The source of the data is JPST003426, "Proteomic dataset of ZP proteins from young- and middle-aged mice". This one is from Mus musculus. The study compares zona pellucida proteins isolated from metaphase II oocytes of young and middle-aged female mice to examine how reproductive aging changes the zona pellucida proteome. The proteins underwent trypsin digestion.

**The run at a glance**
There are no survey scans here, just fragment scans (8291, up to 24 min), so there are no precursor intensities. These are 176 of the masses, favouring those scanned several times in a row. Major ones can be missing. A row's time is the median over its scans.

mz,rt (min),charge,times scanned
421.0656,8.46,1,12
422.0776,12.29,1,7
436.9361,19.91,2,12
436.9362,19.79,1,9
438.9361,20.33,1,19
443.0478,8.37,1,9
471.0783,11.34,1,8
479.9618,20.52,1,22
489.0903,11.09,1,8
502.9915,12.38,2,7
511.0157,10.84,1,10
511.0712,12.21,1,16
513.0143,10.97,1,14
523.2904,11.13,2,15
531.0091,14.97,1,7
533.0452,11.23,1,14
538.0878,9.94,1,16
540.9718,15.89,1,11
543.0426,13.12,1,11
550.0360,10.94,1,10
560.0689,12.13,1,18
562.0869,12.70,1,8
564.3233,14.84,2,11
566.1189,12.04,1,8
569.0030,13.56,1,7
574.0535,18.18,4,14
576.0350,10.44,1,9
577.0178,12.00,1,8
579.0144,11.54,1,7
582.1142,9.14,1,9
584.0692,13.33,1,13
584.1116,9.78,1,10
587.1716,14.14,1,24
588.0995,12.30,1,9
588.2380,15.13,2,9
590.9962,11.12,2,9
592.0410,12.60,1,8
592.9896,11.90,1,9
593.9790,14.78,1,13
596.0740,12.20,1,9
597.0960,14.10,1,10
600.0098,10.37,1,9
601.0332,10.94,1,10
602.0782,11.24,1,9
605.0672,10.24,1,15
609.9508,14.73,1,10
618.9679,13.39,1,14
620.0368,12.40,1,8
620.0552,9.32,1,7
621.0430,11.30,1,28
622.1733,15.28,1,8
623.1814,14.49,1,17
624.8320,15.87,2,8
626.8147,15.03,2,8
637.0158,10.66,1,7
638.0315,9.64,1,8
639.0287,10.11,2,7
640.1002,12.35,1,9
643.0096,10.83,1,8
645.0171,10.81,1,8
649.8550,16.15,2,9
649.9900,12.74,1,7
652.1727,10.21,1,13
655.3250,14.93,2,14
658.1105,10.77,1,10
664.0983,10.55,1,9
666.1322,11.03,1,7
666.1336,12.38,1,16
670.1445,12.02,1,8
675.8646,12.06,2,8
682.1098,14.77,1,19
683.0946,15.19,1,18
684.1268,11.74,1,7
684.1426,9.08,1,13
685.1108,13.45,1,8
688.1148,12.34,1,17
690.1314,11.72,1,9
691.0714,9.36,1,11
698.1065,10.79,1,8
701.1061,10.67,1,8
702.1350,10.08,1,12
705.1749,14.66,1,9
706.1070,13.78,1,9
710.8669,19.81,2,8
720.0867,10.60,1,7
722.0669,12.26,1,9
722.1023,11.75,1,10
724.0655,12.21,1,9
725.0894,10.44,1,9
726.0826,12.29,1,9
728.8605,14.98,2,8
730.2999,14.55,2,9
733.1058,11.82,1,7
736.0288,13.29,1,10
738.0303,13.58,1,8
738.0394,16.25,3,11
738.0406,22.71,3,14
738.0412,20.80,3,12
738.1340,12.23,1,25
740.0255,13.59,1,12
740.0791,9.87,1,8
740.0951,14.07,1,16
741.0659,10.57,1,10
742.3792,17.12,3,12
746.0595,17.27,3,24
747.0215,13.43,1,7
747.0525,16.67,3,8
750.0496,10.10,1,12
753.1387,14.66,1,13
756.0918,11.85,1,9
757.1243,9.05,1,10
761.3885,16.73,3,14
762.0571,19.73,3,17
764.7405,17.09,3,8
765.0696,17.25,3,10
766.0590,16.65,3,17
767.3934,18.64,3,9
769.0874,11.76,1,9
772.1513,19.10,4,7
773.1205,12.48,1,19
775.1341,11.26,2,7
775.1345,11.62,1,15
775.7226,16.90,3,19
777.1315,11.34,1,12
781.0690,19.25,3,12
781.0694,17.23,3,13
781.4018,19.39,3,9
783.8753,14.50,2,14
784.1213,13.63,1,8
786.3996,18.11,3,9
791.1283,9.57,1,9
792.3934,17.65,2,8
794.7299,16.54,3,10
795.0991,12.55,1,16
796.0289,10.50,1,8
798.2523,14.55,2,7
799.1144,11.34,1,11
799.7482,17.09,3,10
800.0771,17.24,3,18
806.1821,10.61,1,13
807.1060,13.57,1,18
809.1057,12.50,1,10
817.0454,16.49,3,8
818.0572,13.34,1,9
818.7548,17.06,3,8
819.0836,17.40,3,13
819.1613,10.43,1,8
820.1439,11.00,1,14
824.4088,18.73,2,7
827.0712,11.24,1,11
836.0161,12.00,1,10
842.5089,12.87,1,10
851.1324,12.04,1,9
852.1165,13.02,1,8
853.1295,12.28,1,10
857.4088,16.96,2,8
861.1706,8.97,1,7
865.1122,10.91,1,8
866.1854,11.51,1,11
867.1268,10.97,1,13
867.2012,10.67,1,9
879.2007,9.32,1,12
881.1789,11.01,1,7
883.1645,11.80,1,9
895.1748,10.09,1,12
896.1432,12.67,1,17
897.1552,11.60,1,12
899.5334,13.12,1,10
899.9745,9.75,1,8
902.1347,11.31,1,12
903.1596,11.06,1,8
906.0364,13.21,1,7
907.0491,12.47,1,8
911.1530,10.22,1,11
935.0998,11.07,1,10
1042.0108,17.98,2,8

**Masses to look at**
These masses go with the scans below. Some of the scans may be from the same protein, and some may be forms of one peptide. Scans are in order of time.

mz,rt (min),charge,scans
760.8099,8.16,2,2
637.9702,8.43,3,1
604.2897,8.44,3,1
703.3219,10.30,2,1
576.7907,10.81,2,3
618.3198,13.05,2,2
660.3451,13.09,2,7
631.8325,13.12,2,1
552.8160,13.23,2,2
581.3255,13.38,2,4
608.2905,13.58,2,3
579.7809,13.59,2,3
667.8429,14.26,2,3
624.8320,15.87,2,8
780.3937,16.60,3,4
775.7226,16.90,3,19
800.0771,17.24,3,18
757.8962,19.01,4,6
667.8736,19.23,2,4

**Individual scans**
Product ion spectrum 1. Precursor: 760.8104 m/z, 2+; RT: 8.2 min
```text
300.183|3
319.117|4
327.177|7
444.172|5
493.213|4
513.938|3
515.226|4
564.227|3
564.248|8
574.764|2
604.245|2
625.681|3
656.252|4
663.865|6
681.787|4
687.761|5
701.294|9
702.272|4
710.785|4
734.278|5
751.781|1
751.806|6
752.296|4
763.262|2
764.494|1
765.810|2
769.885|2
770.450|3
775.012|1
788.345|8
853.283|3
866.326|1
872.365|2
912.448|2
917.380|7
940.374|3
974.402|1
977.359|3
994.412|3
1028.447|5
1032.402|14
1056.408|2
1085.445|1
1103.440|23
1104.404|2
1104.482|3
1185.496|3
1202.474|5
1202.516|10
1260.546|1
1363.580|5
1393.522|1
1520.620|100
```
Potential peptides:
  (cam)-TC(cam)VADESHAGC(cam)EK	strong, 85%
  none of these	very weak, 15%
Marked peaks:
```text
300.183|3 [n/a]
319.117|4 [n/a]
327.177|7 [n/a]
444.172|5 [n/a]
493.213|4 [y4]
513.938|3 [n/a]
515.226|4 [n/a]
564.227|3 [n/a]
564.248|8 [y5]
574.764|2 [n/a]
604.245|2 [b5]
625.681|3 [n/a]
656.252|4 [n/a]
663.865|6 [n/a]
681.787|4 [y12(2+)]
687.761|5 [b12(2+)]
701.294|9 [y6]
702.272|4 [n/a]
710.785|4 [n/a]
734.278|5 [n/a]
751.781|1 [n/a]
751.806|6 [parent-H2O(2+)]
752.296|4 [parent-NH3(2+)]
763.262|2 [n/a]
764.494|1 [n/a]
765.810|2 [n/a]
769.885|2 [n/a]
770.450|3 [n/a]
775.012|1 [n/a]
788.345|8 [y7]
853.283|3 [n/a]
866.326|1 [n/a]
872.365|2 [n/a]
912.448|2 [n/a]
917.380|7 [y8]
940.374|3 [n/a]
974.402|1 [n/a]
977.359|3 [n/a]
994.412|3 [n/a]
1028.447|5 [n/a]
1032.402|14 [y9]
1056.408|2 [n/a]
1085.445|1 [b10]
1103.440|23 [y10]
1104.404|2 [n/a]
1104.482|3 [n/a]
1185.496|3 [y11-NH3]
1202.474|5 [n/a]
1202.516|10 [y11]
1260.546|1 [n/a]
1363.580|5 [n/a]
1393.522|1 [n/a]
1520.620|100 [parent]
```

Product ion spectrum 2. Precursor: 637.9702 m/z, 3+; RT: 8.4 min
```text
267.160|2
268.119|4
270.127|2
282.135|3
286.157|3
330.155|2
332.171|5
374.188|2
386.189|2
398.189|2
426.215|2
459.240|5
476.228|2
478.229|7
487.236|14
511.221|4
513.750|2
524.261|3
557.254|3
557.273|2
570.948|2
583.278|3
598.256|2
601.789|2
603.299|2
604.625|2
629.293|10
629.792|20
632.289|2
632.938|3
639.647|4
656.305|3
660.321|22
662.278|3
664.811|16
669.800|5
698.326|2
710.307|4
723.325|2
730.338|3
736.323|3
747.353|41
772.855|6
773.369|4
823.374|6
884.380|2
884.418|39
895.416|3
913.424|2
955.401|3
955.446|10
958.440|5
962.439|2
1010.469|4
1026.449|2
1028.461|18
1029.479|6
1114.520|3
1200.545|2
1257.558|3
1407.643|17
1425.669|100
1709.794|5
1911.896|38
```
Potential peptides:
  TTFHPAGSSAAHSGHYQR	very strong, 99%
Marked peaks:
```text
267.160|2 [n/a]
268.119|4 [n/a]
270.127|2 [n/a]
282.135|3 [n/a]
286.157|3 [n/a]
330.155|2 [n/a]
332.171|5 [n/a]
374.188|2 [y6(2+)]
386.189|2 [n/a]
398.189|2 [n/a]
426.215|2 [n/a]
459.240|5 [n/a]
476.228|2 [n/a]
478.229|7 [y8(2+)]
487.236|14 [b4]
511.221|4 [n/a]
513.750|2 [y9(2+)]
524.261|3 [n/a]
557.254|3 [y10(2+)]
557.273|2 [n/a]
570.948|2 [n/a]
583.278|3 [b12(2+)]
598.256|2 [n/a]
601.789|2 [n/a]
603.299|2 [y4]
604.625|2 [n/a]
629.293|10 [y12(2+)]
629.792|20 [n/a]
632.289|2 [parent-NH3(3+)]
632.938|3 [n/a]
639.647|4 [n/a]
656.305|3 [y13-NH3(2+)]
660.321|22 [y5]
662.278|3 [n/a]
664.811|16 [y13(2+)]
669.800|5 [n/a]
698.326|2 [n/a]
710.307|4 [n/a]
723.325|2 [n/a]
730.338|3 [y6-NH3]
736.323|3 [n/a]
747.353|41 [y6]
772.855|6 [y15-H2O(2+)]
773.369|4 [n/a]
823.374|6 [n/a]
884.380|2 [n/a]
884.418|39 [y7]
895.416|3 [n/a]
913.424|2 [n/a]
955.401|3 [n/a]
955.446|10 [y8]
958.440|5 [n/a]
962.439|2 [n/a]
1010.469|4 [b11-H2O]
1026.449|2 [n/a]
1028.461|18 [b11]
1029.479|6 [n/a]
1114.520|3 [n/a]
1200.545|2 [y11]
1257.558|3 [y12]
1407.643|17 [y14-H2O]
1425.669|100 [y14]
1709.794|5 [y16]
1911.896|38 [parent]
```

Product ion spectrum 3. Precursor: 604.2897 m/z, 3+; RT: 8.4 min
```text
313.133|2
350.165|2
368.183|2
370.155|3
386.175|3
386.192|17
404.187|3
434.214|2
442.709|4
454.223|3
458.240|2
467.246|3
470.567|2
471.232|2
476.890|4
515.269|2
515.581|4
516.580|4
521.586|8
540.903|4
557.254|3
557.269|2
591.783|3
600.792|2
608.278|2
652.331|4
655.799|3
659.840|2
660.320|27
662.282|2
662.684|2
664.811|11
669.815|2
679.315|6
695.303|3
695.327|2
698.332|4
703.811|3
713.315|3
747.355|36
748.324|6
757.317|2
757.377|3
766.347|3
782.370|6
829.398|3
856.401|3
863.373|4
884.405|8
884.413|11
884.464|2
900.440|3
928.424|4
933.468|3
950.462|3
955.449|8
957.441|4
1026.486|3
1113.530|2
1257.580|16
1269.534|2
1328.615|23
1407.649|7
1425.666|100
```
Compared with scan 2, the neutral mass is about 101.04 Da lighter. Shared peaks include that scan's y5, y6, y7, y8, y12, y13(2+) and y14.
Potential peptides:
  TFHPAGSSAAHSGHYQR	very strong, 99%
Marked peaks:
```text
313.133|2 [n/a]
350.165|2 [n/a]
368.183|2 [n/a]
370.155|3 [n/a]
386.175|3 [b3]
386.192|17 [n/a]
404.187|3 [n/a]
434.214|2 [n/a]
442.709|4 [y7(2+)]
454.223|3 [n/a]
458.240|2 [n/a]
467.246|3 [n/a]
470.567|2 [n/a]
471.232|2 [n/a]
476.890|4 [n/a]
515.269|2 [n/a]
515.581|4 [n/a]
516.580|4 [n/a]
521.586|8 [n/a]
540.903|4 [n/a]
557.254|3 [n/a]
557.269|2 [y10(2+)]
591.783|3 [y11-H2O(2+)]
600.792|2 [n/a]
608.278|2 [n/a]
652.331|4 [n/a]
655.799|3 [y13-H2O(2+)]
659.840|2 [n/a]
660.320|27 [y5]
662.282|2 [n/a]
662.684|2 [n/a]
664.811|11 [y13(2+)]
669.815|2 [n/a]
679.315|6 [n/a]
695.303|3 [n/a]
695.327|2 [n/a]
698.332|4 [b7]
703.811|3 [n/a]
713.315|3 [n/a]
747.355|36 [y6]
748.324|6 [n/a]
757.317|2 [n/a]
757.377|3 [n/a]
766.347|3 [n/a]
782.370|6 [n/a]
829.398|3 [n/a]
856.401|3 [b9]
863.373|4 [n/a]
884.405|8 [n/a]
884.413|11 [y7]
884.464|2 [n/a]
900.440|3 [n/a]
928.424|4 [n/a]
933.468|3 [n/a]
950.462|3 [n/a]
955.449|8 [y8]
957.441|4 [n/a]
1026.486|3 [y9]
1113.530|2 [y10]
1257.580|16 [y12]
1269.534|2 [n/a]
1328.615|23 [y13]
1407.649|7 [y14-H2O]
1425.666|100 [y14]
```

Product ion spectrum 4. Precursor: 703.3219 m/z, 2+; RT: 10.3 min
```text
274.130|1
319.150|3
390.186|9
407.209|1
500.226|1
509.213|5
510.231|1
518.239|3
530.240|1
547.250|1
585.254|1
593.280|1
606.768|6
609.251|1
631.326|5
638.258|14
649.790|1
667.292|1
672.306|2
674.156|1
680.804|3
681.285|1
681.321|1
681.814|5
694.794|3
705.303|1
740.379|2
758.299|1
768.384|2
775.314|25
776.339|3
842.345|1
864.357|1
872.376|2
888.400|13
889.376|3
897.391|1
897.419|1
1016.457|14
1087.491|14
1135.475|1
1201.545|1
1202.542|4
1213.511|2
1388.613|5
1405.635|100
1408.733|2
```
Potential peptides:
  (cam)-FNAQLHEC(cam)SSR	moderate, 80%
  none of these	very weak, 20%
Marked peaks:
```text
274.130|1 [n/a]
319.150|3 [n/a]
390.186|9 [n/a]
407.209|1 [n/a]
500.226|1 [b4-H2O]
509.213|5 [y4]
510.231|1 [n/a]
518.239|3 [b4]
530.240|1 [n/a]
547.250|1 [n/a]
585.254|1 [n/a]
593.280|1 [n/a]
606.768|6 [n/a]
609.251|1 [n/a]
631.326|5 [b5]
638.258|14 [y5]
649.790|1 [n/a]
667.292|1 [n/a]
672.306|2 [n/a]
674.156|1 [n/a]
680.804|3 [n/a]
681.285|1 [n/a]
681.321|1 [n/a]
681.814|5 [n/a]
694.794|3 [parent-NH3(2+)]
705.303|1 [n/a]
740.379|2 [a6]
758.299|1 [y6-NH3]
768.384|2 [b6]
775.314|25 [y6]
776.339|3 [n/a]
842.345|1 [n/a]
864.357|1 [n/a]
872.376|2 [n/a]
888.400|13 [y7]
889.376|3 [n/a]
897.391|1 [n/a]
897.419|1 [b7]
1016.457|14 [y8]
1087.491|14 [y9]
1135.475|1 [n/a]
1201.545|1 [y10]
1202.542|4 [n/a]
1213.511|2 [b10-H2O]
1388.613|5 [n/a]
1405.635|100 [parent]
1408.733|2 [n/a]
```

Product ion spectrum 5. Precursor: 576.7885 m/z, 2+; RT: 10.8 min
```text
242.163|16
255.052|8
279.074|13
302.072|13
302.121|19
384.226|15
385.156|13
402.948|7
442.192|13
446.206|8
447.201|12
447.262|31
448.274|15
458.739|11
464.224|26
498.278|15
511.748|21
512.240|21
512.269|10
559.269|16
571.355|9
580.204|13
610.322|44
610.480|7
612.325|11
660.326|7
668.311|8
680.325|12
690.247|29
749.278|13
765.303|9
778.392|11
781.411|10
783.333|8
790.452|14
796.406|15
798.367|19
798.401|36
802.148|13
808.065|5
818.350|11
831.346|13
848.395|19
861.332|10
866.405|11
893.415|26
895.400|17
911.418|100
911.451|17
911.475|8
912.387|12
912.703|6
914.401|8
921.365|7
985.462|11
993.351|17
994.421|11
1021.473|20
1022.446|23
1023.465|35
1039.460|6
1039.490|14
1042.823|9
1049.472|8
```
Potential peptides:
  IQDWYD(cam)KK	very weak, 35%
  IQDWYDK(cam)K	very weak, 35%
  none of these	very weak, 30%
Localization is not certain.
Marked peaks under the best match:
```text
242.163|16 [n/a]
255.052|8 [n/a]
279.074|13 [n/a]
302.072|13 [n/a]
302.121|19 [n/a]
384.226|15 [n/a]
385.156|13 [n/a]
402.948|7 [n/a]
442.192|13 [n/a]
446.206|8 [n/a]
447.201|12 [n/a]
447.262|31 [y3]
448.274|15 [n/a]
458.739|11 [n/a]
464.224|26 [n/a]
498.278|15 [n/a]
511.748|21 [n/a]
512.240|21 [n/a]
512.269|10 [n/a]
559.269|16 [n/a]
571.355|9 [n/a]
580.204|13 [n/a]
610.322|44 [y4]
610.480|7 [n/a]
612.325|11 [n/a]
660.326|7 [n/a]
668.311|8 [n/a]
680.325|12 [n/a]
690.247|29 [n/a]
749.278|13 [n/a]
765.303|9 [n/a]
778.392|11 [y5-H2O]
781.411|10 [n/a]
783.333|8 [n/a]
790.452|14 [n/a]
796.406|15 [y5]
798.367|19 [n/a]
798.401|36 [n/a]
802.148|13 [n/a]
808.065|5 [n/a]
818.350|11 [n/a]
831.346|13 [n/a]
848.395|19 [n/a]
861.332|10 [b6-NH3]
866.405|11 [n/a]
893.415|26 [y6-H2O]
895.400|17 [n/a]
911.418|100 [y6]
911.451|17 [n/a]
911.475|8 [n/a]
912.387|12 [n/a]
912.703|6 [n/a]
914.401|8 [n/a]
921.365|7 [n/a]
985.462|11 [n/a]
993.351|17 [n/a]
994.421|11 [n/a]
1021.473|20 [y7-H2O]
1022.446|23 [y7-NH3]
1023.465|35 [n/a]
1039.460|6 [n/a]
1039.490|14 [y7]
1042.823|9 [n/a]
1049.472|8 [n/a]
```

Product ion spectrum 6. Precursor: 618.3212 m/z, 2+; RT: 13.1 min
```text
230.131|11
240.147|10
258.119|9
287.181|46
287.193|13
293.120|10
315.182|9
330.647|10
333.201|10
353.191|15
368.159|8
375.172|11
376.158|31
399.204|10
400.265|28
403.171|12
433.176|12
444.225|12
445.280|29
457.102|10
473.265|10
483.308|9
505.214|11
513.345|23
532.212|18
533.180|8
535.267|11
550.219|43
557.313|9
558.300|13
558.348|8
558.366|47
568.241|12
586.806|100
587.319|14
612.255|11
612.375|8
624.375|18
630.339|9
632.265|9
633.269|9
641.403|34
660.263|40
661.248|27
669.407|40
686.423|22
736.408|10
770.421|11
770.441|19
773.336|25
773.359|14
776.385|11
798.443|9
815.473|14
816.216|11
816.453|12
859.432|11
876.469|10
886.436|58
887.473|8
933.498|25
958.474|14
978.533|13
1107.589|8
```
Potential peptides:
  QEYEQLIAKN	very strong, 99%
Marked peaks:
```text
230.131|11 [n/a]
240.147|10 [n/a]
258.119|9 [n/a]
287.181|46 [n/a]
287.193|13 [n/a]
293.120|10 [n/a]
315.182|9 [n/a]
330.647|10 [n/a]
333.201|10 [n/a]
353.191|15 [n/a]
368.159|8 [n/a]
375.172|11 [n/a]
376.158|31 [n/a]
399.204|10 [n/a]
400.265|28 [n/a]
403.171|12 [n/a]
433.176|12 [n/a]
444.225|12 [n/a]
445.280|29 [y4]
457.102|10 [n/a]
473.265|10 [n/a]
483.308|9 [n/a]
505.214|11 [n/a]
513.345|23 [n/a]
532.212|18 [b4-H2O]
533.180|8 [n/a]
535.267|11 [n/a]
550.219|43 [b4]
557.313|9 [n/a]
558.300|13 [n/a]
558.348|8 [n/a]
558.366|47 [y5]
568.241|12 [n/a]
586.806|100 [n/a]
587.319|14 [n/a]
612.255|11 [n/a]
612.375|8 [n/a]
624.375|18 [n/a]
630.339|9 [n/a]
632.265|9 [n/a]
633.269|9 [n/a]
641.403|34 [n/a]
660.263|40 [b5-H2O]
661.248|27 [b5-NH3]
669.407|40 [n/a]
686.423|22 [y6]
736.408|10 [n/a]
770.421|11 [n/a]
770.441|19 [n/a]
773.336|25 [n/a]
773.359|14 [b6-H2O]
776.385|11 [n/a]
798.443|9 [y7-NH3]
815.473|14 [y7]
816.216|11 [n/a]
816.453|12 [n/a]
859.432|11 [n/a]
876.469|10 [n/a]
886.436|58 [b7-H2O]
887.473|8 [n/a]
933.498|25 [n/a]
958.474|14 [n/a]
978.533|13 [y8]
1107.589|8 [n/a]
```

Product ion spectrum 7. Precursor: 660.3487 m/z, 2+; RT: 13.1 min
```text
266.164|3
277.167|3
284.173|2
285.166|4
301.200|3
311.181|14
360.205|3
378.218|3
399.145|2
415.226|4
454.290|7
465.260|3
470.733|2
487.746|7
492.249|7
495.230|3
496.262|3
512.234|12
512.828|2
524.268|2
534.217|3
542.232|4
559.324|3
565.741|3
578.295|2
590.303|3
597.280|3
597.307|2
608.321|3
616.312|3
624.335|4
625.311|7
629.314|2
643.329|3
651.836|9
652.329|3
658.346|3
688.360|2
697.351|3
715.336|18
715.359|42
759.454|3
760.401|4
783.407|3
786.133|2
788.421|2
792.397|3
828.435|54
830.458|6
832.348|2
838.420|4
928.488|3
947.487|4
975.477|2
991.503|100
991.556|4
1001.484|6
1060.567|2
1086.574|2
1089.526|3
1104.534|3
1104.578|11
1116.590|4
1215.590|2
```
Potential peptides:
  NTLYITC(cam)H(cam)LK	very weak, 35%
  none of these	moderate, 65%
Marked peaks:
```text
266.164|3 [n/a]
277.167|3 [n/a]
284.173|2 [n/a]
285.166|4 [n/a]
301.200|3 [n/a]
311.181|14 [n/a]
360.205|3 [n/a]
378.218|3 [n/a]
399.145|2 [n/a]
415.226|4 [n/a]
454.290|7 [n/a]
465.260|3 [n/a]
470.733|2 [n/a]
487.746|7 [y7-NH3(2+)]
492.249|7 [b4]
495.230|3 [n/a]
496.262|3 [y7(2+)]
512.234|12 [n/a]
512.828|2 [n/a]
524.268|2 [n/a]
534.217|3 [n/a]
542.232|4 [n/a]
559.324|3 [n/a]
565.741|3 [n/a]
578.295|2 [b9-H2O(2+)]
590.303|3 [n/a]
597.280|3 [y4-NH3]
597.307|2 [n/a]
608.321|3 [n/a]
616.312|3 [n/a]
624.335|4 [n/a]
625.311|7 [n/a]
629.314|2 [n/a]
643.329|3 [n/a]
651.836|9 [parent-NH3(2+)]
652.329|3 [n/a]
658.346|3 [n/a]
688.360|2 [b6-H2O]
697.351|3 [y5-H2O]
715.336|18 [n/a]
715.359|42 [y5]
759.454|3 [n/a]
760.401|4 [n/a]
783.407|3 [n/a]
786.133|2 [n/a]
788.421|2 [n/a]
792.397|3 [n/a]
828.435|54 [y6]
830.458|6 [n/a]
832.348|2 [n/a]
838.420|4 [n/a]
928.488|3 [n/a]
947.487|4 [n/a]
975.477|2 [n/a]
991.503|100 [y7]
991.556|4 [n/a]
1001.484|6 [n/a]
1060.567|2 [n/a]
1086.574|2 [y8-H2O]
1089.526|3 [n/a]
1104.534|3 [n/a]
1104.578|11 [y8]
1116.590|4 [n/a]
1215.590|2 [n/a]
```

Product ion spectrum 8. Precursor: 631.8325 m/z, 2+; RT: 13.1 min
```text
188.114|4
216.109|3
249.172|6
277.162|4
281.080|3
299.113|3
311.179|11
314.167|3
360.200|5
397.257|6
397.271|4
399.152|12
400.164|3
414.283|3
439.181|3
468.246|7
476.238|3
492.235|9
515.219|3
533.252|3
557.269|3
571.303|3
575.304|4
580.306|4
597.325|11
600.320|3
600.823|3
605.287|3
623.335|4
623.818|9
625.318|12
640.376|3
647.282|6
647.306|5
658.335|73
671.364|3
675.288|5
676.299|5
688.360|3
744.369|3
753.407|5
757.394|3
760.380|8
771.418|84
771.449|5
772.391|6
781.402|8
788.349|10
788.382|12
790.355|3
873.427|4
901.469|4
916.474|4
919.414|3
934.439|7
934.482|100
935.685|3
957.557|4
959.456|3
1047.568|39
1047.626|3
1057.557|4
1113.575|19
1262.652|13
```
Potential peptides:
  NTLYITC(cam)HLK	very strong, 99%
Marked peaks:
```text
188.114|4 [n/a]
216.109|3 [n/a]
249.172|6 [n/a]
277.162|4 [n/a]
281.080|3 [n/a]
299.113|3 [n/a]
311.179|11 [n/a]
314.167|3 [n/a]
360.200|5 [n/a]
397.257|6 [y3]
397.271|4 [n/a]
399.152|12 [n/a]
400.164|3 [n/a]
414.283|3 [n/a]
439.181|3 [n/a]
468.246|7 [n/a]
476.238|3 [n/a]
492.235|9 [n/a]
515.219|3 [n/a]
533.252|3 [n/a]
557.269|3 [n/a]
571.303|3 [n/a]
575.304|4 [n/a]
580.306|4 [n/a]
597.325|11 [n/a]
600.320|3 [n/a]
600.823|3 [n/a]
605.287|3 [n/a]
623.335|4 [n/a]
623.818|9 [n/a]
625.318|12 [n/a]
640.376|3 [n/a]
647.282|6 [n/a]
647.306|5 [n/a]
658.335|73 [y5]
671.364|3 [n/a]
675.288|5 [n/a]
676.299|5 [n/a]
688.360|3 [b6-H2O]
744.369|3 [n/a]
753.407|5 [y6-H2O]
757.394|3 [n/a]
760.380|8 [n/a]
771.418|84 [y6]
771.449|5 [n/a]
772.391|6 [n/a]
781.402|8 [n/a]
788.349|10 [n/a]
788.382|12 [n/a]
790.355|3 [n/a]
873.427|4 [n/a]
901.469|4 [n/a]
916.474|4 [y7-H2O]
919.414|3 [n/a]
934.439|7 [n/a]
934.482|100 [y7]
935.685|3 [n/a]
957.557|4 [n/a]
959.456|3 [n/a]
1047.568|39 [y8]
1047.626|3 [n/a]
1057.557|4 [n/a]
1113.575|19 [n/a]
1262.652|13 [parent]
```

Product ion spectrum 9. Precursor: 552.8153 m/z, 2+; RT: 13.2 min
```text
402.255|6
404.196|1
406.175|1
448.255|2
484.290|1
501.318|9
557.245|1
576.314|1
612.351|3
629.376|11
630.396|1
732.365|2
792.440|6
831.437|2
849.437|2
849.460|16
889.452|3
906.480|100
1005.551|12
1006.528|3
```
Potential peptides:
  VVGGYQVNIR	very strong, 99%
Marked peaks:
```text
402.255|6 [n/a]
404.196|1 [n/a]
406.175|1 [int GGYQ]
448.255|2 [n/a]
484.290|1 [y4-NH3]
501.318|9 [y4]
557.245|1 [n/a]
576.314|1 [n/a]
612.351|3 [y5-NH3]
629.376|11 [y5]
630.396|1 [n/a]
732.365|2 [n/a]
792.440|6 [y6]
831.437|2 [n/a]
849.437|2 [n/a]
849.460|16 [y7]
889.452|3 [y8-NH3]
906.480|100 [y8]
1005.551|12 [y9]
1006.528|3 [n/a]
```

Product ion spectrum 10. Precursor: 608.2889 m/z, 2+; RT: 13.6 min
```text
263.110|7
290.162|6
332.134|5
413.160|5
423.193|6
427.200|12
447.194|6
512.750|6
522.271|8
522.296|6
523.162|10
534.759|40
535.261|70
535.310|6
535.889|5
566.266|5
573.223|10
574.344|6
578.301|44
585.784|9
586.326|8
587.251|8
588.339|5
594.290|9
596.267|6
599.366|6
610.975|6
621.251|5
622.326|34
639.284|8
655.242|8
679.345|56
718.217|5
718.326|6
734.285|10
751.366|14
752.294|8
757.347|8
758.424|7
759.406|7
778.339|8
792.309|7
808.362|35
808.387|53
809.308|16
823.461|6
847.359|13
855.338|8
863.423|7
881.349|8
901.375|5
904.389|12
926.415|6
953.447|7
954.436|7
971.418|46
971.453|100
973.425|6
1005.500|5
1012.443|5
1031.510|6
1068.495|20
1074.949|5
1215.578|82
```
Potential peptides:
  FPYETC(cam)TIK(cam)	weak, 45%
  FPYE(cam)TC(cam)TIK	very weak, 15%
  none of these	weak, 40%
Localization is not certain.
Marked peaks under the best match:
```text
263.110|7 [n/a]
290.162|6 [n/a]
332.134|5 [n/a]
413.160|5 [n/a]
423.193|6 [n/a]
427.200|12 [n/a]
447.194|6 [n/a]
512.750|6 [n/a]
522.271|8 [n/a]
522.296|6 [n/a]
523.162|10 [n/a]
534.759|40 [y8(2+)]
535.261|70 [n/a]
535.310|6 [n/a]
535.889|5 [n/a]
566.266|5 [n/a]
573.223|10 [n/a]
574.344|6 [n/a]
578.301|44 [y4]
585.784|9 [n/a]
586.326|8 [n/a]
587.251|8 [n/a]
588.339|5 [n/a]
594.290|9 [n/a]
596.267|6 [n/a]
599.366|6 [n/a]
610.975|6 [n/a]
621.251|5 [n/a]
622.326|34 [n/a]
639.284|8 [n/a]
655.242|8 [n/a]
679.345|56 [y5]
718.217|5 [n/a]
718.326|6 [n/a]
734.285|10 [n/a]
751.366|14 [n/a]
752.294|8 [int PYETC(cam)T]
757.347|8 [n/a]
758.424|7 [n/a]
759.406|7 [n/a]
778.339|8 [n/a]
792.309|7 [n/a]
808.362|35 [n/a]
808.387|53 [y6]
809.308|16 [n/a]
823.461|6 [n/a]
847.359|13 [n/a]
855.338|8 [n/a]
863.423|7 [n/a]
881.349|8 [b7-H2O]
901.375|5 [n/a]
904.389|12 [n/a]
926.415|6 [n/a]
953.447|7 [y7-H2O]
954.436|7 [y7-NH3]
971.418|46 [n/a]
971.453|100 [y7]
973.425|6 [n/a]
1005.500|5 [n/a]
1012.443|5 [b8]
1031.510|6 [n/a]
1068.495|20 [y8]
1074.949|5 [n/a]
1215.578|82 [parent]
```

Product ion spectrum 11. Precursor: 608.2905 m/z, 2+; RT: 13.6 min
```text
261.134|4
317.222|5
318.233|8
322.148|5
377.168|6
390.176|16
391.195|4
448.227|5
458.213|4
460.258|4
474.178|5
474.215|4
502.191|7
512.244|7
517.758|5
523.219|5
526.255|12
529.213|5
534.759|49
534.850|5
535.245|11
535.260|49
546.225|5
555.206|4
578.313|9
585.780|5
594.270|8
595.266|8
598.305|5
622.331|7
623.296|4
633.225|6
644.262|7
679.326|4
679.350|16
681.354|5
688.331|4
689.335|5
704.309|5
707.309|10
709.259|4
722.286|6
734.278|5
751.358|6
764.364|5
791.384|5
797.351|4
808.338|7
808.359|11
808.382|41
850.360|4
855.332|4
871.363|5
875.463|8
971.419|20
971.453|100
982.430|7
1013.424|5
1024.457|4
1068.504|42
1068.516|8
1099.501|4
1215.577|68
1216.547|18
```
Potential peptides:
  FPYETC(cam)TIK(cam)	weak, 40%
  FPYE(cam)TC(cam)TIK	very weak, 15%
  none of these	weak, 45%
Localization is not certain.
Marked peaks under the best match:
```text
261.134|4 [n/a]
317.222|5 [y2]
318.233|8 [n/a]
322.148|5 [n/a]
377.168|6 [n/a]
390.176|16 [b3-H2O]
391.195|4 [n/a]
448.227|5 [n/a]
458.213|4 [n/a]
460.258|4 [n/a]
474.178|5 [n/a]
474.215|4 [n/a]
502.191|7 [n/a]
512.244|7 [n/a]
517.758|5 [n/a]
523.219|5 [n/a]
526.255|12 [n/a]
529.213|5 [n/a]
534.759|49 [y8(2+)]
534.850|5 [n/a]
535.245|11 [n/a]
535.260|49 [y8(2+) 13C]
546.225|5 [n/a]
555.206|4 [n/a]
578.313|9 [n/a]
585.780|5 [n/a]
594.270|8 [n/a]
595.266|8 [n/a]
598.305|5 [n/a]
622.331|7 [n/a]
623.296|4 [n/a]
633.225|6 [n/a]
644.262|7 [n/a]
679.326|4 [n/a]
679.350|16 [y5]
681.354|5 [n/a]
688.331|4 [n/a]
689.335|5 [n/a]
704.309|5 [n/a]
707.309|10 [n/a]
709.259|4 [n/a]
722.286|6 [n/a]
734.278|5 [n/a]
751.358|6 [n/a]
764.364|5 [n/a]
791.384|5 [n/a]
797.351|4 [n/a]
808.338|7 [n/a]
808.359|11 [n/a]
808.382|41 [y6]
850.360|4 [n/a]
855.332|4 [n/a]
871.363|5 [n/a]
875.463|8 [n/a]
971.419|20 [n/a]
971.453|100 [y7]
982.430|7 [n/a]
1013.424|5 [n/a]
1024.457|4 [n/a]
1068.504|42 [y8]
1068.516|8 [n/a]
1099.501|4 [n/a]
1215.577|68 [parent]
1216.547|18 [n/a]
```

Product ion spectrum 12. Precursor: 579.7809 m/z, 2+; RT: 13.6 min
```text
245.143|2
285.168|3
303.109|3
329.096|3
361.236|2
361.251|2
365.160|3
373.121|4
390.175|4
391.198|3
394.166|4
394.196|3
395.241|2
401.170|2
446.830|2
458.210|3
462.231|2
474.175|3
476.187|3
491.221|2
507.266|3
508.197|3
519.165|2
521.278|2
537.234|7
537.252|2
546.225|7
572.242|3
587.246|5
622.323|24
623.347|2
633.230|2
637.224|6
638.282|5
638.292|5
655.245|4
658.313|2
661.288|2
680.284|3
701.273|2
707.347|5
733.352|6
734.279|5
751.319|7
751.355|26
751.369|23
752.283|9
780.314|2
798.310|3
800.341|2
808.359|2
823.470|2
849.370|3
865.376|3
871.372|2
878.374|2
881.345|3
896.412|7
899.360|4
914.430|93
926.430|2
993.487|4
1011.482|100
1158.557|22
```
Potential peptides:
  FPYETC(cam)TIK	very strong, 99%
Marked peaks:
```text
245.143|2 [n/a]
285.168|3 [n/a]
303.109|3 [n/a]
329.096|3 [n/a]
361.236|2 [n/a]
361.251|2 [n/a]
365.160|3 [n/a]
373.121|4 [n/a]
390.175|4 [n/a]
391.198|3 [n/a]
394.166|4 [n/a]
394.196|3 [n/a]
395.241|2 [n/a]
401.170|2 [n/a]
446.830|2 [n/a]
458.210|3 [n/a]
462.231|2 [n/a]
474.175|3 [n/a]
476.187|3 [n/a]
491.221|2 [n/a]
507.266|3 [n/a]
508.197|3 [n/a]
519.165|2 [n/a]
521.278|2 [y4]
537.234|7 [b4]
537.252|2 [n/a]
546.225|7 [n/a]
572.242|3 [n/a]
587.246|5 [n/a]
622.323|24 [y5]
623.347|2 [n/a]
633.230|2 [n/a]
637.224|6 [n/a]
638.282|5 [b5]
638.292|5 [n/a]
655.245|4 [n/a]
658.313|2 [n/a]
661.288|2 [n/a]
680.284|3 [n/a]
701.273|2 [n/a]
707.347|5 [n/a]
733.352|6 [y6-H2O]
734.279|5 [n/a]
751.319|7 [n/a]
751.355|26 [n/a]
751.369|23 [y6]
752.283|9 [n/a]
780.314|2 [n/a]
798.310|3 [b6]
800.341|2 [n/a]
808.359|2 [n/a]
823.470|2 [n/a]
849.370|3 [n/a]
865.376|3 [n/a]
871.372|2 [a7]
878.374|2 [n/a]
881.345|3 [b7-H2O]
896.412|7 [y7-H2O]
899.360|4 [b7]
914.430|93 [y7]
926.430|2 [n/a]
993.487|4 [n/a]
1011.482|100 [y8]
1158.557|22 [parent]
```

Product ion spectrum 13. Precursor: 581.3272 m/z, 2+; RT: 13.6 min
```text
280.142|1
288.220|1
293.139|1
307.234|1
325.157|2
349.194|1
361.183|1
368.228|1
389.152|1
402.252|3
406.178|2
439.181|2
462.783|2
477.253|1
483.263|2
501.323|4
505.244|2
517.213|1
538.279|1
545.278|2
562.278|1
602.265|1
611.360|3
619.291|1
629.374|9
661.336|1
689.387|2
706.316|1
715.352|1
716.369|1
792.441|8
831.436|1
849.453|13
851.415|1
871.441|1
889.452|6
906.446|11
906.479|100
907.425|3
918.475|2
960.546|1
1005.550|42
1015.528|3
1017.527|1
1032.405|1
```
Relative to scan 9, the neutral mass is about 57.02 Da heavier. Recurring here: scan 9's y4, y5, y6, y7, y8 and y9.
Potential peptides:
  (cam)-VVGGYQVNIR	strong, 90%
Marked peaks:
```text
280.142|1 [n/a]
288.220|1 [n/a]
293.139|1 [n/a]
307.234|1 [n/a]
325.157|2 [n/a]
349.194|1 [n/a]
361.183|1 [n/a]
368.228|1 [n/a]
389.152|1 [n/a]
402.252|3 [y3]
406.178|2 [n/a]
439.181|2 [n/a]
462.783|2 [n/a]
477.253|1 [n/a]
483.263|2 [n/a]
501.323|4 [y4]
505.244|2 [int YQVN]
517.213|1 [n/a]
538.279|1 [n/a]
545.278|2 [n/a]
562.278|1 [n/a]
602.265|1 [n/a]
611.360|3 [n/a]
619.291|1 [n/a]
629.374|9 [y5]
661.336|1 [b6]
689.387|2 [n/a]
706.316|1 [n/a]
715.352|1 [n/a]
716.369|1 [n/a]
792.441|8 [y6]
831.436|1 [n/a]
849.453|13 [y7]
851.415|1 [n/a]
871.441|1 [n/a]
889.452|6 [y8-NH3]
906.446|11 [n/a]
906.479|100 [y8]
907.425|3 [n/a]
918.475|2 [n/a]
960.546|1 [n/a]
1005.550|42 [y9]
1015.528|3 [n/a]
1017.527|1 [n/a]
1032.405|1 [n/a]
```

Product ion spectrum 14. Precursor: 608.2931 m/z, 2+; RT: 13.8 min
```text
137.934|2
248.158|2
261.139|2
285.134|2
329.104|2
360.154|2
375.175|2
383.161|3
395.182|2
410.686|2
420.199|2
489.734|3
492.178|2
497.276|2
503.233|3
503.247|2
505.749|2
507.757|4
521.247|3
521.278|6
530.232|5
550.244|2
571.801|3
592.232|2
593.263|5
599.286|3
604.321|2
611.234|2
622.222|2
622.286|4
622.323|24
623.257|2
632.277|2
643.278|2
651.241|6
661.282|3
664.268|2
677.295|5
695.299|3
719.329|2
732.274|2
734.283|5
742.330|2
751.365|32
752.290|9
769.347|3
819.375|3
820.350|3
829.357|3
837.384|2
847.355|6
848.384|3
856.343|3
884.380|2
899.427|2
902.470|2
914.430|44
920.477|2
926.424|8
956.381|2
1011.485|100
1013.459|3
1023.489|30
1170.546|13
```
Compared with scan 12, the neutral mass is about 57.02 Da heavier. Recurring here: that scan's y4, y5, y6, y7 and y8. Moved by the same mass: that scan's b5 to 695.299, b7 to 956.381.
Potential peptides:
  (cam)-FPYETC(cam)TIK	strong, 85%
  none of these	very weak, 15%
Marked peaks:
```text
137.934|2 [n/a]
248.158|2 [n/a]
261.139|2 [y4(2+)]
285.134|2 [n/a]
329.104|2 [n/a]
360.154|2 [n/a]
375.175|2 [n/a]
383.161|3 [n/a]
395.182|2 [n/a]
410.686|2 [n/a]
420.199|2 [n/a]
489.734|3 [n/a]
492.178|2 [int ETC(cam)T]
497.276|2 [n/a]
503.233|3 [n/a]
503.247|2 [n/a]
505.749|2 [n/a]
507.757|4 [n/a]
521.247|3 [n/a]
521.278|6 [y4]
530.232|5 [n/a]
550.244|2 [n/a]
571.801|3 [n/a]
592.232|2 [n/a]
593.263|5 [n/a]
599.286|3 [parent-H2O(2+)]
604.321|2 [y5-H2O]
611.234|2 [n/a]
622.222|2 [n/a]
622.286|4 [n/a]
622.323|24 [y5]
623.257|2 [n/a]
632.277|2 [n/a]
643.278|2 [n/a]
651.241|6 [int PYETC(cam)]
661.282|3 [n/a]
664.268|2 [n/a]
677.295|5 [b5-H2O]
695.299|3 [b5]
719.329|2 [n/a]
732.274|2 [n/a]
734.283|5 [n/a]
742.330|2 [n/a]
751.365|32 [y6]
752.290|9 [int PYETC(cam)T]
769.347|3 [n/a]
819.375|3 [n/a]
820.350|3 [n/a]
829.357|3 [n/a]
837.384|2 [n/a]
847.355|6 [n/a]
848.384|3 [n/a]
856.343|3 [n/a]
884.380|2 [n/a]
899.427|2 [n/a]
902.470|2 [n/a]
914.430|44 [y7]
920.477|2 [n/a]
926.424|8 [n/a]
956.381|2 [b7]
1011.485|100 [y8]
1013.459|3 [n/a]
1023.489|30 [n/a]
1170.546|13 [n/a]
```

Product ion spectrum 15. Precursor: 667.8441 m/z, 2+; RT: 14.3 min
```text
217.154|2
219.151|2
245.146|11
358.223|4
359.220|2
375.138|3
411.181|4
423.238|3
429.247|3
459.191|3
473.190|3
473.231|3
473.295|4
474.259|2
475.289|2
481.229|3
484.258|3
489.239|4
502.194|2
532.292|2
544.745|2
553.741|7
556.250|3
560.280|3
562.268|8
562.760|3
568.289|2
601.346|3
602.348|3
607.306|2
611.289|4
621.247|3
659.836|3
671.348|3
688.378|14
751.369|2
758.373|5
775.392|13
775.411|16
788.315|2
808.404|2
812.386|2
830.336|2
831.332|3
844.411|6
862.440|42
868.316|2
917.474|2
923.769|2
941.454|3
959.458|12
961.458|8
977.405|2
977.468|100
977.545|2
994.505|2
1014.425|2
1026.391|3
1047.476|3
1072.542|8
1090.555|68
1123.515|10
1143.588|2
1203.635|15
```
Potential peptides:
  MLLDSSSQNALR	very strong, 99%
Marked peaks:
```text
217.154|2 [n/a]
219.151|2 [n/a]
245.146|11 [n/a]
358.223|4 [b3]
359.220|2 [n/a]
375.138|3 [n/a]
411.181|4 [n/a]
423.238|3 [n/a]
429.247|3 [n/a]
459.191|3 [n/a]
473.190|3 [n/a]
473.231|3 [n/a]
473.295|4 [n/a]
474.259|2 [n/a]
475.289|2 [n/a]
481.229|3 [n/a]
484.258|3 [n/a]
489.239|4 [y9(2+)]
502.194|2 [n/a]
532.292|2 [n/a]
544.745|2 [n/a]
553.741|7 [n/a]
556.250|3 [n/a]
560.280|3 [b5]
562.268|8 [n/a]
562.760|3 [n/a]
568.289|2 [n/a]
601.346|3 [y5]
602.348|3 [n/a]
607.306|2 [n/a]
611.289|4 [n/a]
621.247|3 [n/a]
659.836|3 [n/a]
671.348|3 [y6-NH3]
688.378|14 [y6]
751.369|2 [n/a]
758.373|5 [y7-NH3]
775.392|13 [n/a]
775.411|16 [y7]
788.315|2 [n/a]
808.404|2 [n/a]
812.386|2 [n/a]
830.336|2 [n/a]
831.332|3 [n/a]
844.411|6 [n/a]
862.440|42 [y8]
868.316|2 [n/a]
917.474|2 [n/a]
923.769|2 [n/a]
941.454|3 [n/a]
959.458|12 [y9-H2O]
961.458|8 [n/a]
977.405|2 [n/a]
977.468|100 [y9]
977.545|2 [n/a]
994.505|2 [n/a]
1014.425|2 [n/a]
1026.391|3 [n/a]
1047.476|3 [b10]
1072.542|8 [y10-H2O]
1090.555|68 [y10]
1123.515|10 [n/a]
1143.588|2 [n/a]
1203.635|15 [y11]
```

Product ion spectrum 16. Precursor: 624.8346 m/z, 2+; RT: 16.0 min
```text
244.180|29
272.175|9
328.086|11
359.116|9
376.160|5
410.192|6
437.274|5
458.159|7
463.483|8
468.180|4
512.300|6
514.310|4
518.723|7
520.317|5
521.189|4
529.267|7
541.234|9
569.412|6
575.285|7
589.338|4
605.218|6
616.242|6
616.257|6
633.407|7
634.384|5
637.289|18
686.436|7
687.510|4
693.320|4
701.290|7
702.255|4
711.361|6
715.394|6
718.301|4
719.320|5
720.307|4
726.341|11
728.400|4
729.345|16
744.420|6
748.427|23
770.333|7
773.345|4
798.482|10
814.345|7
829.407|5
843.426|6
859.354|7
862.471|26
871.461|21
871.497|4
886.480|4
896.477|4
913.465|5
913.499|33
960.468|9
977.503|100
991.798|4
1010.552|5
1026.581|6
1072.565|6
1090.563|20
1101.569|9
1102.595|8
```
Potential peptides:
  (cam)-TLDNDIM(ox)LIK	moderate, 70%
  none of these	very weak, 30%
Marked peaks:
```text
244.180|29 [n/a]
272.175|9 [n/a]
328.086|11 [n/a]
359.116|9 [n/a]
376.160|5 [n/a]
410.192|6 [n/a]
437.274|5 [n/a]
458.159|7 [n/a]
463.483|8 [n/a]
468.180|4 [n/a]
512.300|6 [n/a]
514.310|4 [n/a]
518.723|7 [n/a]
520.317|5 [y4]
521.189|4 [n/a]
529.267|7 [n/a]
541.234|9 [n/a]
569.412|6 [n/a]
575.285|7 [n/a]
589.338|4 [n/a]
605.218|6 [n/a]
616.242|6 [n/a]
616.257|6 [b5]
633.407|7 [y5]
634.384|5 [n/a]
637.289|18 [n/a]
686.436|7 [n/a]
687.510|4 [n/a]
693.320|4 [n/a]
701.290|7 [n/a]
702.255|4 [n/a]
711.361|6 [n/a]
715.394|6 [n/a]
718.301|4 [n/a]
719.320|5 [n/a]
720.307|4 [n/a]
726.341|11 [n/a]
728.400|4 [n/a]
729.345|16 [b6]
744.420|6 [n/a]
748.427|23 [y6]
770.333|7 [n/a]
773.345|4 [n/a]
798.482|10 [n/a]
814.345|7 [n/a]
829.407|5 [n/a]
843.426|6 [n/a]
859.354|7 [b7-NH3]
862.471|26 [y7]
871.461|21 [n/a]
871.497|4 [n/a]
886.480|4 [n/a]
896.477|4 [n/a]
913.465|5 [n/a]
913.499|33 [y8-CH4SO]
960.468|9 [y8-NH3]
977.503|100 [y8]
991.798|4 [n/a]
1010.552|5 [n/a]
1026.581|6 [y9-CH4SO]
1072.565|6 [y9-H2O]
1090.563|20 [n/a]
1101.569|9 [n/a]
1102.595|8 [n/a]
```

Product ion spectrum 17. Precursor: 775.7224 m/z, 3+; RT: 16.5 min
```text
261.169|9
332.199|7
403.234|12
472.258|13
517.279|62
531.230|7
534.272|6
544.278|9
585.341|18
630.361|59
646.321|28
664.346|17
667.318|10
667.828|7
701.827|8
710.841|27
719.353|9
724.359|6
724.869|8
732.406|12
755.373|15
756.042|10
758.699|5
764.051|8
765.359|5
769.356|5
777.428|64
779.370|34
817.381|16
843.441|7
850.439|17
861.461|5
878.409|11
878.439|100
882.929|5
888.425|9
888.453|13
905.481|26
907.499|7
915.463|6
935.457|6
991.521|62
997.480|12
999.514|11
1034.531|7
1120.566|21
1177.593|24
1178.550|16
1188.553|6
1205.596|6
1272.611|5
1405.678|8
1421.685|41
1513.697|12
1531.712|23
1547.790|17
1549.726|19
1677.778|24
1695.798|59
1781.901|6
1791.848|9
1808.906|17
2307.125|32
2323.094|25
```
Potential peptides:
  GDRSSLYLVEGSGDSSGPSRPAK at M+3	weak, 55%
  none of these	weak, 45%
Marked peaks:
```text
261.169|9 [n/a]
332.199|7 [n/a]
403.234|12 [n/a]
472.258|13 [n/a]
517.279|62 [n/a]
531.230|7 [n/a]
534.272|6 [n/a]
544.278|9 [n/a]
585.341|18 [n/a]
630.361|59 [n/a]
646.321|28 [n/a]
664.346|17 [n/a]
667.318|10 [n/a]
667.828|7 [n/a]
701.827|8 [n/a]
710.841|27 [n/a]
719.353|9 [n/a]
724.359|6 [n/a]
724.869|8 [n/a]
732.406|12 [n/a]
755.373|15 [n/a]
756.042|10 [n/a]
758.699|5 [n/a]
764.051|8 [n/a]
765.359|5 [n/a]
769.356|5 [n/a]
777.428|64 [n/a]
779.370|34 [b7]
817.381|16 [n/a]
843.441|7 [n/a]
850.439|17 [n/a]
861.461|5 [n/a]
878.409|11 [n/a]
878.439|100 [n/a]
882.929|5 [n/a]
888.425|9 [n/a]
888.453|13 [n/a]
905.481|26 [n/a]
907.499|7 [n/a]
915.463|6 [n/a]
935.457|6 [n/a]
991.521|62 [b9]
997.480|12 [n/a]
999.514|11 [n/a]
1034.531|7 [n/a]
1120.566|21 [b10]
1177.593|24 [b11]
1178.550|16 [n/a]
1188.553|6 [n/a]
1205.596|6 [n/a]
1272.611|5 [n/a]
1405.678|8 [n/a]
1421.685|41 [n/a]
1513.697|12 [n/a]
1531.712|23 [n/a]
1547.790|17 [n/a]
1549.726|19 [n/a]
1677.778|24 [n/a]
1695.798|59 [n/a]
1781.901|6 [n/a]
1791.848|9 [n/a]
1808.906|17 [n/a]
2307.125|32 [n/a]
2323.094|25 [n/a]
```

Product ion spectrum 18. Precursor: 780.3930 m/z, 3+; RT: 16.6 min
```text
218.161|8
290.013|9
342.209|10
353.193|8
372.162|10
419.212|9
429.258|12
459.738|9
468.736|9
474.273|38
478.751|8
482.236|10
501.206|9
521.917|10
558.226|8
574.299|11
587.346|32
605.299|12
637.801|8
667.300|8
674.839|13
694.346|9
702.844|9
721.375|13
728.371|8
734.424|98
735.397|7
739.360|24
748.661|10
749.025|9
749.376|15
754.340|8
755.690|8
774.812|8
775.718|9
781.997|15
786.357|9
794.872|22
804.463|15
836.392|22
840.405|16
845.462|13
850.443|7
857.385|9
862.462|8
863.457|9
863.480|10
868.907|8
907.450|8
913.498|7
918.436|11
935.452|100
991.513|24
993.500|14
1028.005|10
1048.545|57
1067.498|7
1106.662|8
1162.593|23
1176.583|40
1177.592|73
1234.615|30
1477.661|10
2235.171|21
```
Potential peptides:
  GKLFDSTIADEGTWTLE(cam)DRK	very weak, 20%
  GKLFDSTIADEGTWTLED(cam)RK	very weak, 15%
  none of these	moderate, 65%
Localization is not certain.
Marked peaks under the best match:
```text
218.161|8 [n/a]
290.013|9 [n/a]
342.209|10 [n/a]
353.193|8 [n/a]
372.162|10 [n/a]
419.212|9 [n/a]
429.258|12 [b4-NH3]
459.738|9 [n/a]
468.736|9 [n/a]
474.273|38 [n/a]
478.751|8 [n/a]
482.236|10 [n/a]
501.206|9 [n/a]
521.917|10 [n/a]
558.226|8 [n/a]
574.299|11 [n/a]
587.346|32 [n/a]
605.299|12 [n/a]
637.801|8 [y10-NH3(2+)]
667.300|8 [n/a]
674.839|13 [n/a]
694.346|9 [n/a]
702.844|9 [n/a]
721.375|13 [n/a]
728.371|8 [n/a]
734.424|98 [n/a]
735.397|7 [n/a]
739.360|24 [y12(2+)]
748.661|10 [n/a]
749.025|9 [n/a]
749.376|15 [n/a]
754.340|8 [n/a]
755.690|8 [n/a]
774.812|8 [n/a]
775.718|9 [n/a]
781.997|15 [n/a]
786.357|9 [n/a]
794.872|22 [n/a]
804.463|15 [n/a]
836.392|22 [n/a]
840.405|16 [n/a]
845.462|13 [b8-NH3]
850.443|7 [n/a]
857.385|9 [n/a]
862.462|8 [b8]
863.457|9 [n/a]
863.480|10 [n/a]
868.907|8 [n/a]
907.450|8 [n/a]
913.498|7 [n/a]
918.436|11 [n/a]
935.452|100 [n/a]
991.513|24 [n/a]
993.500|14 [n/a]
1028.005|10 [n/a]
1048.545|57 [b10]
1067.498|7 [n/a]
1106.662|8 [n/a]
1162.593|23 [y9]
1176.583|40 [n/a]
1177.592|73 [b11]
1234.615|30 [b12]
1477.661|10 [n/a]
2235.171|21 [n/a]
```

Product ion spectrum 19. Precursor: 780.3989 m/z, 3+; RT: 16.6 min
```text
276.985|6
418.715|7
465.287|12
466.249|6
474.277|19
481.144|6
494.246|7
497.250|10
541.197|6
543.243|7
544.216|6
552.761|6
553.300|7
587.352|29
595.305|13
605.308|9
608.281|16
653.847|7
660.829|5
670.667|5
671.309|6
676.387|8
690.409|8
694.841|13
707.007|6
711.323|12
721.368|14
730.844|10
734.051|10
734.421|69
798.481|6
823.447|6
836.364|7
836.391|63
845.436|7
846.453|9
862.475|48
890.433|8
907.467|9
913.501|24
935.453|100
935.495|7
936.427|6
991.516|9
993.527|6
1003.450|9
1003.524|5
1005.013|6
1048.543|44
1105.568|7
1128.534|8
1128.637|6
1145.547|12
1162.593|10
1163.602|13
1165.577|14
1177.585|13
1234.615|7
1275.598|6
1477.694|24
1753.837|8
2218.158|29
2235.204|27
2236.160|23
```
Potential peptides: no confident match

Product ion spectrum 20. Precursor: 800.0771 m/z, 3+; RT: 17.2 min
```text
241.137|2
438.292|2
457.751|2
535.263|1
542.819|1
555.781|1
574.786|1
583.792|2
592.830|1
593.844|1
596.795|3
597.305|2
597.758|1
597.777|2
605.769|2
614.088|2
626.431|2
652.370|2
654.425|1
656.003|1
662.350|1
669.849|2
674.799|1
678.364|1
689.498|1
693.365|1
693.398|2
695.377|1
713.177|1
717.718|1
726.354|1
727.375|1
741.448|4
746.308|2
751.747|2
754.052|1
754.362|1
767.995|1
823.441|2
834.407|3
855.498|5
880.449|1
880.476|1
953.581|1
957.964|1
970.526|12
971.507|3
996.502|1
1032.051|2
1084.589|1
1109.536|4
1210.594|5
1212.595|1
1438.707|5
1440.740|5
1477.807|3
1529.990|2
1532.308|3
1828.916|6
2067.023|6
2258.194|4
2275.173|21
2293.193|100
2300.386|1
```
Potential peptides:
  AM(cam)ARLQELLTVSEHWDDKAK	very weak, 15%
  AMARLQE(cam)LLTVSEHWDDKAK	very weak, 10%
  (cam)-AMARLQELLTVSEHWDDKAK	very weak, 10%
  none of these	moderate, 65%
Localization is not certain.
Marked peaks under the best match:
```text
241.137|2 [n/a]
438.292|2 [n/a]
457.751|2 [n/a]
535.263|1 [n/a]
542.819|1 [n/a]
555.781|1 [n/a]
574.786|1 [n/a]
583.792|2 [n/a]
592.830|1 [b10(2+)]
593.844|1 [n/a]
596.795|3 [n/a]
597.305|2 [n/a]
597.758|1 [n/a]
597.777|2 [n/a]
605.769|2 [n/a]
614.088|2 [n/a]
626.431|2 [n/a]
652.370|2 [n/a]
654.425|1 [n/a]
656.003|1 [n/a]
662.350|1 [n/a]
669.849|2 [n/a]
674.799|1 [n/a]
678.364|1 [n/a]
689.498|1 [n/a]
693.365|1 [n/a]
693.398|2 [n/a]
695.377|1 [n/a]
713.177|1 [n/a]
717.718|1 [n/a]
726.354|1 [n/a]
727.375|1 [n/a]
741.448|4 [n/a]
746.308|2 [n/a]
751.747|2 [n/a]
754.052|1 [n/a]
754.362|1 [n/a]
767.995|1 [n/a]
823.441|2 [n/a]
834.407|3 [n/a]
855.498|5 [n/a]
880.449|1 [n/a]
880.476|1 [n/a]
953.581|1 [n/a]
957.964|1 [n/a]
970.526|12 [b8]
971.507|3 [n/a]
996.502|1 [n/a]
1032.051|2 [n/a]
1084.589|1 [n/a]
1109.536|4 [n/a]
1210.594|5 [n/a]
1212.595|1 [n/a]
1438.707|5 [n/a]
1440.740|5 [n/a]
1477.807|3 [n/a]
1529.990|2 [n/a]
1532.308|3 [n/a]
1828.916|6 [n/a]
2067.023|6 [n/a]
2258.194|4 [n/a]
2275.173|21 [n/a]
2293.193|100 [n/a]
2300.386|1 [n/a]
```

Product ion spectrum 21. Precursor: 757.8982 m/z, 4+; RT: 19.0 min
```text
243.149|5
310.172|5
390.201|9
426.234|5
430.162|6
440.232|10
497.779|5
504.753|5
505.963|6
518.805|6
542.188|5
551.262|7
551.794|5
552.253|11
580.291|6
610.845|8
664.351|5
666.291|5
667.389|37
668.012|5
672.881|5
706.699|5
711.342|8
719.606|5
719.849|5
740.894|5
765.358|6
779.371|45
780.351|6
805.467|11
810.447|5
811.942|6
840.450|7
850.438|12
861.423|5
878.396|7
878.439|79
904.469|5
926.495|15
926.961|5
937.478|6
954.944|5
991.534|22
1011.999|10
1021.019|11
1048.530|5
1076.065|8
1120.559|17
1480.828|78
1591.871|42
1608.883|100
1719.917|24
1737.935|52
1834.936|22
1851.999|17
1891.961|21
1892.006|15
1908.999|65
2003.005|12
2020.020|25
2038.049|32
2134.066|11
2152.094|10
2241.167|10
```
Potential peptides: no reliable match

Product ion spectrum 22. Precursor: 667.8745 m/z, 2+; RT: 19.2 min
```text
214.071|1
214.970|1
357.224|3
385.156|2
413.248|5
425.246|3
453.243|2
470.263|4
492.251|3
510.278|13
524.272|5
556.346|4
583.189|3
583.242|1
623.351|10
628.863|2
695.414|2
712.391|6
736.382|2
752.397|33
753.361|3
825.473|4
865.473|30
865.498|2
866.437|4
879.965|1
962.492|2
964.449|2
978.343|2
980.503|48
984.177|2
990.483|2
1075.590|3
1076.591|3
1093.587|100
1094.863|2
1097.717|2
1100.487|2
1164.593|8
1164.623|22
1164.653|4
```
Potential peptides:
  (cam)-LALDLEIATYR	strong, 85%
  none of these	very weak, 15%
Marked peaks:
```text
214.071|1 [n/a]
214.970|1 [n/a]
357.224|3 [n/a]
385.156|2 [n/a]
413.248|5 [n/a]
425.246|3 [n/a]
453.243|2 [n/a]
470.263|4 [b4]
492.251|3 [y4-H2O]
510.278|13 [n/a]
524.272|5 [n/a]
556.346|4 [n/a]
583.189|3 [n/a]
583.242|1 [n/a]
623.351|10 [y5]
628.863|2 [n/a]
695.414|2 [n/a]
712.391|6 [b6]
736.382|2 [n/a]
752.397|33 [y6]
753.361|3 [n/a]
825.473|4 [b7]
865.473|30 [y7]
865.498|2 [n/a]
866.437|4 [n/a]
879.965|1 [n/a]
962.492|2 [y8-H2O]
964.449|2 [n/a]
978.343|2 [n/a]
980.503|48 [y8]
984.177|2 [n/a]
990.483|2 [n/a]
1075.590|3 [y9-H2O]
1076.591|3 [y9-H2O 13C]
1093.587|100 [y9]
1094.863|2 [n/a]
1097.717|2 [n/a]
1100.487|2 [n/a]
1164.593|8 [n/a]
1164.623|22 [y10]
1164.653|4 [n/a]
```

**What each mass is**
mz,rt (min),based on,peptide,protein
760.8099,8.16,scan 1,(cam)-TC(cam)VADESHAGC(cam)EK,"ALB of Bos taurus, a contaminant"
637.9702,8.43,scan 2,TTFHPAGSSAAHSGHYQR,Zp2
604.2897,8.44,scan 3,TFHPAGSSAAHSGHYQR,Zp2
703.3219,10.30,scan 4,(cam)-FNAQLHEC(cam)SSR (uncertain),"Zp3, if the peptide is right"
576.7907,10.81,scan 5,IQDWYD(cam)KK (only a guess),"KRT9 of Homo sapiens (or a close relative), a contaminant, if the peptide is right"
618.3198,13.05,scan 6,QEYEQLIAKN,"KRT9 of Homo sapiens (or a close relative), a contaminant"
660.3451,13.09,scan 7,NTLYITC(cam)H(cam)LK (only a guess),"Zp3, if the peptide is right"
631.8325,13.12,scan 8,NTLYITC(cam)HLK,Zp3
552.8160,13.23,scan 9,VVGGYQVNIR,Zp2
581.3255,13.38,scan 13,(cam)-VVGGYQVNIR,Zp2
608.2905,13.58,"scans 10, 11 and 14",(cam)-FPYETC(cam)TIK,Zp2
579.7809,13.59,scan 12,FPYETC(cam)TIK,Zp2
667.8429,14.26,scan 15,MLLDSSSQNALR,Zp1
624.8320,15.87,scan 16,(cam)-TLDNDIM(ox)LIK (uncertain),"Trypsin (P00761) of Sus scrofa, a contaminant, if the peptide is right"
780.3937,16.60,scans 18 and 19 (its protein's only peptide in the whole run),GKLFDSTIADEGTWTLE(cam)DRK (only a guess),"Nudcd2, if the peptide is right (rests on one peptide)"
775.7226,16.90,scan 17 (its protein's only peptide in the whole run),GDRSSLYLVEGSGDSSGPSRPAK at M+3 (uncertain),"cDNA sequence BC034090 (A0A087WP46), if the peptide is right (rests on one peptide)"
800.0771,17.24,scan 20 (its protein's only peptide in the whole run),AM(cam)ARLQELLTVSEHWDDKAK (only a guess),"Kdm5b, if the peptide is right (rests on one peptide)"
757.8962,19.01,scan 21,unknown,-
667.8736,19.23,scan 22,(cam)-LALDLEIATYR,"KRT1 of Homo sapiens (or a close relative), a contaminant"

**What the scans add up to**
- Scans 2, 3, 9, 12, 13 and 14: 4 peptides of Zona pellucida sperm-binding protein 2 (Zp2, P20239). These scans cover residues 97-115 and 568-585 of its 713 residues. Scans 10 and 11 may belong here too.